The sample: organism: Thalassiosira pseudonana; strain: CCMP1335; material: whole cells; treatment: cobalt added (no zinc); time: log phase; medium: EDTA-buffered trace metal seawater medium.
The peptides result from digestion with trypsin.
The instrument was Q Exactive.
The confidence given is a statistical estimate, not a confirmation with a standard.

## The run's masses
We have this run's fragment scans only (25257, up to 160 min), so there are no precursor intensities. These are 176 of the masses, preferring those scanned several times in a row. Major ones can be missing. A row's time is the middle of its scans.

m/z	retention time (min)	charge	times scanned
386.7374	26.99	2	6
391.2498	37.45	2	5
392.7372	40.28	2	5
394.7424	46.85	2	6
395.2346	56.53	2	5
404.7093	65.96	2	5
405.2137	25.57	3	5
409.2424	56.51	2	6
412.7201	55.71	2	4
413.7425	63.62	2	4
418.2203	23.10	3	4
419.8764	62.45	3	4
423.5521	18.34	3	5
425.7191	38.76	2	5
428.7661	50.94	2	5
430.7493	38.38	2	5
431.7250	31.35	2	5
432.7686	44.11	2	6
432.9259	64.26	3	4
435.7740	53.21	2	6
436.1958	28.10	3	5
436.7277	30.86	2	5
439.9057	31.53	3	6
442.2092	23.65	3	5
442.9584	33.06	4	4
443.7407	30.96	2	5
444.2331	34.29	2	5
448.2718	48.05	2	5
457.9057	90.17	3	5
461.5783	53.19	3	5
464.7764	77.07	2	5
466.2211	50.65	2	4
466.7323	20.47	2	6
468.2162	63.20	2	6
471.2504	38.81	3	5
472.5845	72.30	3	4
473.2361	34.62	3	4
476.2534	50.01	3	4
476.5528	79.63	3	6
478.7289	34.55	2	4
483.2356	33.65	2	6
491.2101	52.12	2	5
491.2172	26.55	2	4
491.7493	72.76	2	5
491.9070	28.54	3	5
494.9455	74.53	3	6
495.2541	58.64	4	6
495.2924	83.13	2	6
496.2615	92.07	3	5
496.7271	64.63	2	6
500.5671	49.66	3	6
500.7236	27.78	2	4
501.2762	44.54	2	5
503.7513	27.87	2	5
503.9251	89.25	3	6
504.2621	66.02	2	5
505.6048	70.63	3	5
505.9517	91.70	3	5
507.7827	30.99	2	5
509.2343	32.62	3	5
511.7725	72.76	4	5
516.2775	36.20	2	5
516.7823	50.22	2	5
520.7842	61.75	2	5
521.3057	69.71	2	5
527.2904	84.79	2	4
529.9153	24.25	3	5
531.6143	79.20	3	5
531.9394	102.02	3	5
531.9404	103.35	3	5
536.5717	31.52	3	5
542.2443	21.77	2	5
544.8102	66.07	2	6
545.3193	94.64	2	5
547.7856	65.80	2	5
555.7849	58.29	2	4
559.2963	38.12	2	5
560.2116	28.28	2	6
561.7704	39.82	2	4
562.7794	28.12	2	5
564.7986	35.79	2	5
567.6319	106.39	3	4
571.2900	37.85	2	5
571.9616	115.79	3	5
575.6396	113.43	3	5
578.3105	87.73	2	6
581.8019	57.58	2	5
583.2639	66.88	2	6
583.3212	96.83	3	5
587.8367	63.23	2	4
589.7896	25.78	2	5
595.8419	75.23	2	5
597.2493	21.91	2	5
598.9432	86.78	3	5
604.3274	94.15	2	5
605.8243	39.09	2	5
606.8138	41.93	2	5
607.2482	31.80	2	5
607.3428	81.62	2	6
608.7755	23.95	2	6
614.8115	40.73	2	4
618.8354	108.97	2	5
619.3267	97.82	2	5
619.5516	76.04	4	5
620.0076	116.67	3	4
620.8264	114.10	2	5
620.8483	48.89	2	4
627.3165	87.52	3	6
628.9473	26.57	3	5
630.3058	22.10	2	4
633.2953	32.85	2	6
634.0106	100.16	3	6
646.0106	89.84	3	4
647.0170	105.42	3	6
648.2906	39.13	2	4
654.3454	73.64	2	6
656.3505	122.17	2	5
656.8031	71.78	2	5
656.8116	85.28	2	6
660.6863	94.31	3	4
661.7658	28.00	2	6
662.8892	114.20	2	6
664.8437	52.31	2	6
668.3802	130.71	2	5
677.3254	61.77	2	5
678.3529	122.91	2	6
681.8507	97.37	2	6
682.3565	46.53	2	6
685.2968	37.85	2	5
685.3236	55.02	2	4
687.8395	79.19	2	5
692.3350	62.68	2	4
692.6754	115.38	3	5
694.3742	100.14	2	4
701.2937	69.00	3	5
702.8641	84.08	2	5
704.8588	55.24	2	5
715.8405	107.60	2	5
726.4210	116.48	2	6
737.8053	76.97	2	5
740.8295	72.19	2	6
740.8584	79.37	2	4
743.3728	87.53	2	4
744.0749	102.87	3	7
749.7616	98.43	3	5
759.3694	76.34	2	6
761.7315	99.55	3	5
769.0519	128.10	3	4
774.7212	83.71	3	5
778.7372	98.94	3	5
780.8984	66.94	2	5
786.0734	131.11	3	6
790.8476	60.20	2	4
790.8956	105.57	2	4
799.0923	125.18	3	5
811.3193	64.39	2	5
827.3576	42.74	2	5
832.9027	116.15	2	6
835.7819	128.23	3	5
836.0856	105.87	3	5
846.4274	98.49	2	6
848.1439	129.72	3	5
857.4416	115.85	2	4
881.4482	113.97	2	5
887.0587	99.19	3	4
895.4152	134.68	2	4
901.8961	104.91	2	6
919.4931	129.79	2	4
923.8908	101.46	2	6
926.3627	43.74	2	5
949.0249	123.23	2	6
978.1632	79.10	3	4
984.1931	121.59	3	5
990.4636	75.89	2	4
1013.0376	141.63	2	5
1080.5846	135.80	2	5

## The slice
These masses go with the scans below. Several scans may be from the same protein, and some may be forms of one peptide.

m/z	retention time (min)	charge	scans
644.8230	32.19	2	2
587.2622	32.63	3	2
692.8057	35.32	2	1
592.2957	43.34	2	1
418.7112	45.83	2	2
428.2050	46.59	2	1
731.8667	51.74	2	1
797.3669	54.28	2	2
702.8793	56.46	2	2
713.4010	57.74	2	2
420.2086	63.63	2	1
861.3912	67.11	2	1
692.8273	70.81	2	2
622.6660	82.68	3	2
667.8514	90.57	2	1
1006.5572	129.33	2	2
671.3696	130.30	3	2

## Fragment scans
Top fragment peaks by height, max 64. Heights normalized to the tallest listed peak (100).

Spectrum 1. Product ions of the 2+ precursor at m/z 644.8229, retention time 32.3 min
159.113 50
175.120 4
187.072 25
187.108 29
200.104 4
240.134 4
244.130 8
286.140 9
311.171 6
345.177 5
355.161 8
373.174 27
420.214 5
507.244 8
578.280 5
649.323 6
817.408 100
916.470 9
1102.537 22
Candidate: SVGEVPAAASSGEK
Certainty: 99%
Other contenders: none
Source protein: Uncharacterized protein (THAPSDRAFT_11214, B8LDD6, Thalassiosira pseudonana)
Fragment assignments: a2 159.113, internal-GE 187.072, b2 187.108, internal-PAA 240.134, b3 244.130, internal-VGE 286.140, internal-PAAA 311.171, a4 345.177, b4-H2O 355.161, b4 373.174, y4 420.214, y5 507.244, y6 578.280, y7 649.323, y9 817.408, y10 916.470, y12 1102.537

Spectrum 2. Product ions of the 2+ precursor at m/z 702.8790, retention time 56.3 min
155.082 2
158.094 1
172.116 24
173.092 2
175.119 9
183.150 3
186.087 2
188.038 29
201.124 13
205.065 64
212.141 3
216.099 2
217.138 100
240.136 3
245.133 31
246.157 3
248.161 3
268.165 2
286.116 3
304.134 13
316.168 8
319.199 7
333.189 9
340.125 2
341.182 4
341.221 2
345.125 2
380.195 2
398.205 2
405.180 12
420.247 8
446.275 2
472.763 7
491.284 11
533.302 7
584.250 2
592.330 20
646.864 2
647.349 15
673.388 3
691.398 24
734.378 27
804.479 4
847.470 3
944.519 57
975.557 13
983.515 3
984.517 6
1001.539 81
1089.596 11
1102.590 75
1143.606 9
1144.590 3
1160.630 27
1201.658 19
Candidate: MIANGNIVTATATK
Certainty: 99%
Other contenders: none
Source protein: PDZ domain-containing protein (THAPSDRAFT_21595, B8BWS4, Thalassiosira pseudonana)
Fragment assignments: a2 217.138, b2 245.133, y2 248.161, internal-NGN 286.116, b3 316.168, y3 319.199, y4 420.247, y5 491.284, b6-NH3 584.250, y6 592.330, y7-H2O 673.388, y7 691.398, y8 804.479, y10 975.557, y11 1089.596, y12-NH3 1143.606, y12 1160.630

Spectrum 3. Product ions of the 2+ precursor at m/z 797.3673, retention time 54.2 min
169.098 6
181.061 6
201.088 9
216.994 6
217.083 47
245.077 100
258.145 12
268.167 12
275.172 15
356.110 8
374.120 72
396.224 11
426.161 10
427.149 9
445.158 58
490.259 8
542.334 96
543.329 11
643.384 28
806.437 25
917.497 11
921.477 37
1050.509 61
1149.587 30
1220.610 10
Candidate: DEEAVEDYTPAVQK
Certainty: 99%
Other contenders: none
Source protein: Uncharacterized protein (THAPSDRAFT_8409, B8C9E5, Thalassiosira pseudonana)
Fragment assignments: internal-PA 169.098, internal-EA 201.088, a2 217.083, b2 245.077, y2-NH3 258.145, internal-PAV 268.167, y2 275.172, b3-H2O 356.110, b3 374.120, internal-PAVQ 396.224, b4-H2O 427.149, b4 445.158, y5 542.334, y6 643.384, y7 806.437, y8 921.477, y9 1050.509, y10 1149.587, y11 1220.610

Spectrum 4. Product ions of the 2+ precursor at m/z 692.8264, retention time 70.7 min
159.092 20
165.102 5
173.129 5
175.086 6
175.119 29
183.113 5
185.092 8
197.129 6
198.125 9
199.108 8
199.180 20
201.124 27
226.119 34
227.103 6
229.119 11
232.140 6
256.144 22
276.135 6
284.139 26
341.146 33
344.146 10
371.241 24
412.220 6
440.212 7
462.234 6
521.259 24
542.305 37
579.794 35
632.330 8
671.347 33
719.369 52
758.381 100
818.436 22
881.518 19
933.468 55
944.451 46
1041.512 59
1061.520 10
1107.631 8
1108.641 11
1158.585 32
Candidate: LDDPWSEGNPVR
Certainty: 99%
Other contenders: none
Source protein: Glutaredoxin domain-containing protein (THAPSDRAFT_3733, B8BYM0, Thalassiosira pseudonana)
Fragment assignments: immonium W 159.092, y1 175.119, internal-PV 197.129, a2 201.124, b2 229.119, internal-PW-CO 256.144, internal-PW 284.139, b3 344.146, y3 371.241, y9 2+ 521.259, y5 542.305, y6 671.347, y7 758.381, y8 944.451, y9 1041.512

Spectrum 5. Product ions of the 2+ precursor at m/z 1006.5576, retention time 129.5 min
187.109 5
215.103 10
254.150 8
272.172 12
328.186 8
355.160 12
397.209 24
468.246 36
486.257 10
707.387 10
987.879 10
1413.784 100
Candidate: DVLSALPAGPVNIVVSDAFK
Certainty: 60%
Other contenders: none
Source protein: PDZ domain-containing protein (THAPSDRAFT_21595, B8BWS4, Thalassiosira pseudonana), if the peptide is right
Fragment assignments: a2 187.109, b2 215.103, internal-GPV 254.150, b3 328.186, b4-H2O 397.209, b5-H2O 468.246, b5 486.257, y14 2+ 707.387, y14 1413.784

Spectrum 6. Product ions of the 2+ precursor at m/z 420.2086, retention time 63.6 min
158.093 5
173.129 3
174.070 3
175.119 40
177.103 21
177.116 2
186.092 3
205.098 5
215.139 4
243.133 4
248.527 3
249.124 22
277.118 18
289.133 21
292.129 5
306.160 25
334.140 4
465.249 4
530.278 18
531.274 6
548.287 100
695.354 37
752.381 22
Candidate: SGFEIMR
Certainty: 99%
Other contenders: none
Source protein: PDZ domain-containing protein (THAPSDRAFT_21595, B8BWS4, Thalassiosira pseudonana)
Fragment assignments: y1-NH3 158.093, y1 175.119, internal-GF-CO 177.103, internal-GF 205.098, internal-EI-CO 215.139, internal-EI 243.133, internal-FE-CO 249.124, internal-FE 277.118, y2-NH3 289.133, b3 292.129, y2 306.160, internal-GFE 334.140, y4-H2O 530.278, y4 548.287, y5 695.354, y6 752.381

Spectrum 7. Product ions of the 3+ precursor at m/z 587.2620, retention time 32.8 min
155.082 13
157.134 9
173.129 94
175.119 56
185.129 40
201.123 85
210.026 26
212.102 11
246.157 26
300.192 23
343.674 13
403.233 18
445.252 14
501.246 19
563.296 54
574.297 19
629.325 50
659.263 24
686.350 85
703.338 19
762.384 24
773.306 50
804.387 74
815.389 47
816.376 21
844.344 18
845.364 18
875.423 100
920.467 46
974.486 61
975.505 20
Candidate: EREEDNATEGPELDR
Certainty: 99%
Other contenders: none
Source protein: SGNH hydrolase-type esterase domain-containing protein (THAPSDRAFT_9880, B8CCJ4, Thalassiosira pseudonana)
Fragment assignments: y1 175.119, y6 2+ 343.674, y3 403.233, y5 629.325, b5 659.263, y6 686.350, b6 773.306, y7 815.389, b7 844.344

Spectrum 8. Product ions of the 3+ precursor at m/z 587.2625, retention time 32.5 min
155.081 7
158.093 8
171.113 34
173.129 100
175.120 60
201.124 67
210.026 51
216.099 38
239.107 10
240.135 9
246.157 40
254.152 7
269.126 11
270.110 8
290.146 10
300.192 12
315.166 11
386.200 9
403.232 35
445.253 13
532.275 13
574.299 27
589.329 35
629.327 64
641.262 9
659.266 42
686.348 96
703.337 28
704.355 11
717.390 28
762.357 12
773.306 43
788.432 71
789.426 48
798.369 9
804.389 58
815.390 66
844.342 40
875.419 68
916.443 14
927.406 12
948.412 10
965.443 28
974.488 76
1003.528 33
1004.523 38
Same precursor as scan 7 and at about the same time. Recurring here: scan 7's b5, b6, b7, y1, y3, y5, y6 and y7.
Candidate: EREEDNATEGPELDR
Certainty: 99%
Other contenders: none
Source protein: SGNH hydrolase-type esterase domain-containing protein (THAPSDRAFT_9880, B8CCJ4, Thalassiosira pseudonana)
Fragment assignments: y1-NH3 158.093, y1 175.120, b2-NH3 269.126, y2 290.146, y5 2+ 315.166, y3-NH3 386.200, y3 403.232, y4 532.275, y5 629.327, b5-H2O 641.262, b5 659.266, y6 686.348, b6 773.306, y7-NH3 798.369, y7 815.390, b7 844.342, y8 916.443

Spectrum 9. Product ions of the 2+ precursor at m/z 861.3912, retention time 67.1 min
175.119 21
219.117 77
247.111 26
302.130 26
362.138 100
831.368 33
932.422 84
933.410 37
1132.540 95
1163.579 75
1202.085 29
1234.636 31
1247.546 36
Candidate: M(ox)VDLDSLTGDNANGGAR
Certainty: 90%
Other contenders: none
Source protein: SGNH hydrolase-type esterase domain-containing protein (THAPSDRAFT_9880, B8CCJ4, Thalassiosira pseudonana)
Fragment assignments: y1 175.119, a2 219.117, b2 247.111, b3 362.138, y9 831.368, y10 932.422, y12 1132.540, y13 1247.546

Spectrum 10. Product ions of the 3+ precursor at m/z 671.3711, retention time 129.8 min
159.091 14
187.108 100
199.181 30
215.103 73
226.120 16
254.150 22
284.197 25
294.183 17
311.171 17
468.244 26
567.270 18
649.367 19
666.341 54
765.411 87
Candidate: DVLSALPAGPVNIVVSDAFK
Certainty: 90%
Other contenders: none
Source protein: PDZ domain-containing protein (THAPSDRAFT_21595, B8BWS4, Thalassiosira pseudonana)
Fragment assignments: a2 187.108, b2 215.103, internal-PAG 226.120, internal-GPV 254.150, y2 294.183, internal-PVN 311.171, b5-H2O 468.244, y5 567.270, y6 666.341, y7 765.411

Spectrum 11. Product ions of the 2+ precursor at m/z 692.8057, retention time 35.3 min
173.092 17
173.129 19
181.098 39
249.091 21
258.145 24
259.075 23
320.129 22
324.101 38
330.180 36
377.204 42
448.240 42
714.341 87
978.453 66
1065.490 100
Candidate: ATM(ox)STNWEATEK
Certainty: 90%
Other contenders: none
Source protein: Uncharacterized protein (THAPSDRAFT_3418, B8BXR1, Thalassiosira pseudonana)
Fragment assignments: b2 173.092, internal-TM(ox) 249.091, y2-H2O 258.145, b3 320.129, y3 377.204, y4 448.240, y8 978.453, y9 1065.490

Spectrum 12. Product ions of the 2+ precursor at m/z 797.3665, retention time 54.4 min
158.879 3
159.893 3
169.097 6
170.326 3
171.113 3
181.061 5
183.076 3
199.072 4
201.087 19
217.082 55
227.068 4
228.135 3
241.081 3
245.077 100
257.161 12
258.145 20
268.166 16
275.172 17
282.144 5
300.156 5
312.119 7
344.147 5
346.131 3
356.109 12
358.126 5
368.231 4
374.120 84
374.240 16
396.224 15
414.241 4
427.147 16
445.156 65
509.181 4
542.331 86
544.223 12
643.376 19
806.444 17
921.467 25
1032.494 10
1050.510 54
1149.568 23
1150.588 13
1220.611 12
The same precursor as scan 3 and at about the same time. Recurring here: that scan's y2, y5, y6, y7, y8, y9, y10 and y11.
Candidate: DEEAVEDYTPAVQK
Certainty: 99%
Other contenders: none
Source protein: Uncharacterized protein (THAPSDRAFT_8409, B8C9E5, Thalassiosira pseudonana)
Fragment assignments: internal-PA 169.097, internal-AV 171.113, internal-EA-H2O 183.076, internal-EA 201.087, a2 217.082, b2-H2O 227.068, internal-VQ 228.135, b2 245.077, y2-H2O 257.161, y2-NH3 258.145, internal-PAV 268.166, y2 275.172, internal-EAV-H2O 282.144, internal-EAV 300.156, internal-VED 344.147, b3-H2O 356.109, b3 374.120, y3 374.240, internal-PAVQ 396.224, b4-H2O 427.147, b4 445.156, y5 542.331, b5 544.223, y6 643.376, y7 806.444, y8 921.467, y9-H2O 1032.494, y9 1050.510, y10 1149.568, y11 1220.611

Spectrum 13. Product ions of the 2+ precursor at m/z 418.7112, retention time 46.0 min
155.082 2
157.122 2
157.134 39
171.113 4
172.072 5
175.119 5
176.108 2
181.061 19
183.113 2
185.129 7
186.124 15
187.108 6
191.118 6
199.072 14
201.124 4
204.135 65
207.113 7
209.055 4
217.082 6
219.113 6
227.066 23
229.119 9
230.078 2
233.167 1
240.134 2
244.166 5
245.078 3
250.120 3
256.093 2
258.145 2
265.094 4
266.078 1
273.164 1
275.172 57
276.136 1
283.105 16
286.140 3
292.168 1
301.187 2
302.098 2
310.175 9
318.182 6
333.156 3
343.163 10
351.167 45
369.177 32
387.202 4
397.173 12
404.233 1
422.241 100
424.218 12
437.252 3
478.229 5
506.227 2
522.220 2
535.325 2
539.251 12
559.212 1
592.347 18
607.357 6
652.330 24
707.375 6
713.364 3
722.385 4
Candidate: EDGIFAGK
Certainty: 99%
Other contenders: none
Source protein: PDZ domain-containing protein (THAPSDRAFT_21595, B8BWS4, Thalassiosira pseudonana)
Fragment assignments: internal-GI 171.113, y2-H2O 186.124, y2-NH3 187.108, internal-FA-CO 191.118, y2 204.135, a2 217.082, internal-FA 219.113, b2-H2O 227.066, b2 245.078, y3-NH3 258.145, y3 275.172, internal-FAG 276.136, internal-DGI 286.140, b3 302.098, internal-GIF 318.182, b4-H2O 397.173, y4-H2O 404.233, y4 422.241, y5 535.325, y6 592.347, y7 707.375

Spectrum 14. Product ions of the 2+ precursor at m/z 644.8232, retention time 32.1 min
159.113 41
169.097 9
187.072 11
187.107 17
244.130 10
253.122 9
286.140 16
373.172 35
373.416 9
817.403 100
Same precursor as scan 1 and at about the same time. Shared peaks include scan 1's b2, b3, b4 and y9.
Candidate: SVGEVPAAASSGEK
Certainty: 90%
Other contenders: none
Source protein: Uncharacterized protein (THAPSDRAFT_11214, B8LDD6, Thalassiosira pseudonana)
Fragment assignments: a2 159.113, b2-H2O 169.097, internal-GE 187.072, b2 187.107, b3 244.130, internal-VGE 286.140, b4 373.172, y9 817.403

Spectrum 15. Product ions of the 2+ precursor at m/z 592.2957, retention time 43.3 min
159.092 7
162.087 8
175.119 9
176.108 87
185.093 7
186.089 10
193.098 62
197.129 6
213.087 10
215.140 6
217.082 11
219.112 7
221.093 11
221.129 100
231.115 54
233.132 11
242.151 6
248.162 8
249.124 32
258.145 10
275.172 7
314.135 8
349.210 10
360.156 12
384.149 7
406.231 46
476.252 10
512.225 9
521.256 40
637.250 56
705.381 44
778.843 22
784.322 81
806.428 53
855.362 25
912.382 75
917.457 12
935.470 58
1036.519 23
Candidate: FTETLADGTTK
Certainty: 99%
Other contenders: none
Source protein: NADH-cytochrome b5 reductase (THAPSDRAFT_33937, B8BZU1, Thalassiosira pseudonana)
Fragment assignments: internal-TL-H2O 197.129, internal-TL 215.140, a2 221.129, b2-H2O 231.115, y2 248.162, b2 249.124, y3 349.210, b3-H2O 360.156, y4 406.231, y5 521.256, y7 705.381, y8 806.428, y9-H2O 917.457, y9 935.470, y10 1036.519

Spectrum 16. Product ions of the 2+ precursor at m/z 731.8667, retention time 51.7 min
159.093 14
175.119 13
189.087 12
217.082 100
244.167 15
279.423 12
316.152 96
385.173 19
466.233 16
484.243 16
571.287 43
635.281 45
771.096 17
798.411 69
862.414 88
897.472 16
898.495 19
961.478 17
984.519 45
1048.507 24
Candidate: SEVVSVGAVPSEM(ox)R
Certainty: 99%
Other contenders: none
Source protein: SGNH hydrolase-type esterase domain-containing protein (THAPSDRAFT_9880, B8CCJ4, Thalassiosira pseudonana)
Fragment assignments: y1 175.119, a2 189.087, b2 217.082, b3 316.152, b5-H2O 484.243, y5-CH4SO 571.287, y5 635.281, y8-CH4SO 798.411, y8 862.414, y9 961.478, y10-CH4SO 984.519, y10 1048.507

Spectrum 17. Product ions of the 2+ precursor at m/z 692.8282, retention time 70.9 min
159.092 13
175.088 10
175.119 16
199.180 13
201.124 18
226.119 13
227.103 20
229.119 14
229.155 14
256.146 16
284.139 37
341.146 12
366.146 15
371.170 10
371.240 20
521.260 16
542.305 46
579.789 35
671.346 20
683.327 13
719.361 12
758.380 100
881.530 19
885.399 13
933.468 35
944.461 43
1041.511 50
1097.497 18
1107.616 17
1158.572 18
Same precursor as scan 4 and at about the same time. Recurring here: scan 4's y1, y3, y5, y6, y7, y8, y9 and y9 2+.
Candidate: LDDPWSEGNPVR
Certainty: 99%
Other contenders: none
Source protein: Glutaredoxin domain-containing protein (THAPSDRAFT_3733, B8BYM0, Thalassiosira pseudonana)
Fragment assignments: immonium W 159.092, y1 175.119, a2 201.124, b2 229.119, internal-PW-CO 256.146, internal-PW 284.139, internal-PWS 371.170, y3 371.240, y9 2+ 521.260, y5 542.305, y6 671.346, y7 758.380, y8 944.461, y9 1041.511

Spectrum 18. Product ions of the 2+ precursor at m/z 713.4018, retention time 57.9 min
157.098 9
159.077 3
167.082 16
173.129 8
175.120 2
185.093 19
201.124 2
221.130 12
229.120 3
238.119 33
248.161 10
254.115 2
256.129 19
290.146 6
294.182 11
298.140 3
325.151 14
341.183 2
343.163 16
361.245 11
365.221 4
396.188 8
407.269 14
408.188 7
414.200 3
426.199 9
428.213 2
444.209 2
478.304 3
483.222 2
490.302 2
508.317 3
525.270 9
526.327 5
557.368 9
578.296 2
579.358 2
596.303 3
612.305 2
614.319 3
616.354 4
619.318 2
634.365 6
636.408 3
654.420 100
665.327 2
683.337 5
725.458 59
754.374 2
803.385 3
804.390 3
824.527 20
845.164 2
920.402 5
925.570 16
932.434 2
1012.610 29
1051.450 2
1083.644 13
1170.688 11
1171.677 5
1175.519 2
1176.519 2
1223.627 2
Candidate: ASPSASTVAPPVLTK
Certainty: 99%
Other contenders: none
Source protein: PDZ domain-containing protein (THAPSDRAFT_21595, B8BWS4, Thalassiosira pseudonana)
Fragment assignments: internal-SP-CO 157.098, b2 159.077, internal-SP-H2O 167.082, internal-TV-CO 173.129, internal-SP 185.093, internal-TV 201.124, b3-H2O 238.119, y2 248.161, b3 256.129, internal-PPV 294.182, b4-H2O 325.151, b4 343.163, y3 361.245, internal-VAPP 365.221, b5-H2O 396.188, internal-PPVL 407.269, b5 414.200, internal-PSAST 444.209, b6-H2O 483.222, internal-PPVLT 508.317, y5 557.368, y13 2+ 634.365, y6-H2O 636.408, y6 654.420, b8-H2O 683.337, y7 725.458, b9-H2O 754.374, y8 824.527, y9 925.570, y10 1012.610, y11 1083.644

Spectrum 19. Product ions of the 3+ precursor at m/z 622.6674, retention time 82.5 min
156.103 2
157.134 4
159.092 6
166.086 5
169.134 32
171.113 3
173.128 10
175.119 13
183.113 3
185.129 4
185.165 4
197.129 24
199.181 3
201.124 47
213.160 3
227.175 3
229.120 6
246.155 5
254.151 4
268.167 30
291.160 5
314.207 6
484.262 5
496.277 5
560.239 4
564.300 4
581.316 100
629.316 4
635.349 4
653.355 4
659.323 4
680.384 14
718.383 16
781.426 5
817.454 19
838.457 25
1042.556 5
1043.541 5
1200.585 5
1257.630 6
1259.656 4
Candidate: DLPVAIGGTGFGTVPTHAR
Certainty: 99%
Other contenders: none
Source protein: Uncharacterized protein (THAPSDRAFT_3418, B8BXR1, Thalassiosira pseudonana)
Fragment assignments: internal-AI-CO 157.134, internal-PV-CO 169.134, internal-VA 171.113, y1 175.119, internal-AI 185.129, internal-PV 197.129, a2 201.124, b2 229.120, y2 246.155, internal-PVA 268.167, y5 2+ 291.160, y4 484.262, b5 496.277, y5-NH3 564.300, y5 581.316, y13 2+ 629.316, y6 680.384, y7 781.426, y8 838.457, y10 1042.556, y13 1257.630

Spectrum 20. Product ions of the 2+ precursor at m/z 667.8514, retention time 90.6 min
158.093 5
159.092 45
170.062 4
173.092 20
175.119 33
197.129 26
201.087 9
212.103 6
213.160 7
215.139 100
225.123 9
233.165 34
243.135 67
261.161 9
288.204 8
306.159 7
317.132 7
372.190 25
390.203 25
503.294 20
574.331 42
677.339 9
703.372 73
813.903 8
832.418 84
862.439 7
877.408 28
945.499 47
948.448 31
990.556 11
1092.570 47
Candidate: EIFLEEATNLR
Certainty: 99%
Other contenders: none
Source protein: NADH dehydrogenase [ubiquinone] 1 beta subcomplex subunit 9 (THAPS_6704, B5YP97, Thalassiosira pseudonana)
Fragment assignments: y1-NH3 158.093, internal-AT 173.092, y1 175.119, internal-EA 201.087, a2 215.139, b2-H2O 225.123, internal-IF-CO 233.165, b2 243.135, internal-IF 261.161, y2 288.204, b3-H2O 372.190, b3 390.203, y5 574.331, y6 703.372, b7 832.418, y8 945.499, y9 1092.570

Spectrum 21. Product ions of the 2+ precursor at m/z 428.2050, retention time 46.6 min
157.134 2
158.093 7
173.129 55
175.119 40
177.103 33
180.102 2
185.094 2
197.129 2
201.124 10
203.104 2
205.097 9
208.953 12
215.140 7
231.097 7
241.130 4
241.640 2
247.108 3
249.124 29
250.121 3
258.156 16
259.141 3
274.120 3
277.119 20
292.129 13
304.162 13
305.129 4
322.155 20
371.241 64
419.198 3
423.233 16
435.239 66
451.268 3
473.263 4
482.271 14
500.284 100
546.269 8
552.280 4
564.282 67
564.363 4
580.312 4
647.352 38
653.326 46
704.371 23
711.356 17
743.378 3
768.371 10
Relative to scan 6, the neutral mass is about 15.99 Da heavier. Shared peaks include scan 6's b3 and y1. Shifted by that mass: scan 6's y2 to 322.155, y4 to 564.282, y5 to 711.356, y6 to 768.371.
Candidate: SGFEIM(ox)R
Certainty: 99%
Other contenders: none
Source protein: PDZ domain-containing protein (THAPSDRAFT_21595, B8BWS4, Thalassiosira pseudonana)
Fragment assignments: y1-NH3 158.093, y1 175.119, y2-CH4SO 258.156, b3-H2O 274.120, b3 292.129, y2-NH3 305.129, y2 322.155, y3-CH4SO 371.241, prec-H2O 2+ 419.198, y3 435.239, y4-CH4SO 500.284, y4-H2O 546.269, y4 564.282, y5-CH4SO 647.352, y6-CH4SO 704.371, y5 711.356, y6 768.371

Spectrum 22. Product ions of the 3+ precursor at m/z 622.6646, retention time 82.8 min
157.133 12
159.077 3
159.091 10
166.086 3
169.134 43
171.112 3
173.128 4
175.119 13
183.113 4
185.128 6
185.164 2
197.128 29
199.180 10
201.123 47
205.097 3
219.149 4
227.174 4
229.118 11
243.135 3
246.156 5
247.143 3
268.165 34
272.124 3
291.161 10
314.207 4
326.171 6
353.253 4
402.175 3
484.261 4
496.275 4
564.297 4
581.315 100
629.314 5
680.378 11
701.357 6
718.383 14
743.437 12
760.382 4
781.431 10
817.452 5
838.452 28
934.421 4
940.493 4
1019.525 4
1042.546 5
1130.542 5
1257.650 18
The same precursor as scan 19 and at about the same time. Shared peaks include scan 19's y4, y5, y5 2+, y6, y7, y8, y10 and y13 2+.
Candidate: DLPVAIGGTGFGTVPTHAR
Certainty: 99%
Other contenders: none
Source protein: Uncharacterized protein (THAPSDRAFT_3418, B8BXR1, Thalassiosira pseudonana)
Fragment assignments: internal-AI-CO 157.133, internal-GT 159.077, internal-PV-CO 169.134, internal-VA 171.112, y1 175.119, internal-AI 185.128, internal-PV 197.128, a2 201.123, internal-GF 205.097, b2 229.118, y2 246.156, internal-PVA 268.165, y5 2+ 291.161, b3 326.171, y4 484.261, b5 496.275, y5 581.315, y13 2+ 629.314, y6 680.378, y7 781.431, y8 838.452, y10 1042.546

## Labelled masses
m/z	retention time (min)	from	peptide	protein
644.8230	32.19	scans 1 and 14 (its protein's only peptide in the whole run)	SVGEVPAAASSGEK	Uncharacterized protein (B8LDD6) (rests on one peptide)
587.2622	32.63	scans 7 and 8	EREEDNATEGPELDR	SGNH hydrolase-type esterase domain-containing protein (B8CCJ4)
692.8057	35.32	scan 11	ATM(ox)STNWEATEK	Uncharacterized protein (B8BXR1)
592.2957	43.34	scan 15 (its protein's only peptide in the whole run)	FTETLADGTTK	NADH-cytochrome b5 reductase (B8BZU1) (rests on one peptide)
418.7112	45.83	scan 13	EDGIFAGK	PDZ domain-containing protein (B8BWS4)
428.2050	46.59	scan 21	SGFEIM(ox)R	PDZ domain-containing protein (B8BWS4)
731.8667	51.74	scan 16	SEVVSVGAVPSEM(ox)R	SGNH hydrolase-type esterase domain-containing protein (B8CCJ4)
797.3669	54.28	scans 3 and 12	DEEAVEDYTPAVQK	Uncharacterized protein (B8C9E5)
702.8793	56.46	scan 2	MIANGNIVTATATK	PDZ domain-containing protein (B8BWS4)
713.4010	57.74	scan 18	ASPSASTVAPPVLTK	PDZ domain-containing protein (B8BWS4)
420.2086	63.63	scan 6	SGFEIMR	PDZ domain-containing protein (B8BWS4)
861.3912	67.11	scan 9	M(ox)VDLDSLTGDNANGGAR	SGNH hydrolase-type esterase domain-containing protein (B8CCJ4)
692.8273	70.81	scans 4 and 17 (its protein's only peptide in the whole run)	LDDPWSEGNPVR	Glutaredoxin domain-containing protein (B8BYM0) (rests on one peptide)
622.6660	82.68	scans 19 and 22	DLPVAIGGTGFGTVPTHAR	Uncharacterized protein (B8BXR1)
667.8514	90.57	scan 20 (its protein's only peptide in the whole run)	EIFLEEATNLR	NADH dehydrogenase [ubiquinone] 1 beta subcomplex subunit 9 (B5YP97) (rests on one peptide)
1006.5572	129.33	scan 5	DVLSALPAGPVNIVVSDAFK (uncertain)	PDZ domain-containing protein (B8BWS4), if the peptide is right
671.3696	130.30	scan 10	DVLSALPAGPVNIVVSDAFK	PDZ domain-containing protein (B8BWS4)

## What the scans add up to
- Scans 2, 6, 10, 13, 18 and 21: 5 peptides of PDZ domain-containing protein (THAPSDRAFT_21595, B8BWS4, Thalassiosira pseudonana). These scans cover residues 901-920, 922-935, 960-967, 970-976 and 1013-1027 of its 1129 residues. Scan 5 may belong here too.
- Scans 7, 8, 9 and 16: 3 peptides of SGNH hydrolase-type esterase domain-containing protein (THAPSDRAFT_9880, B8CCJ4, Thalassiosira pseudonana). These scans cover residues 34-50, 417-431 and 556-569 of its 622 residues.
- Scans 11, 19 and 22: 2 peptides of Uncharacterized protein (THAPSDRAFT_3418, B8BXR1, Thalassiosira pseudonana). These scans cover residues 204-215 and 290-308 of its 312 residues.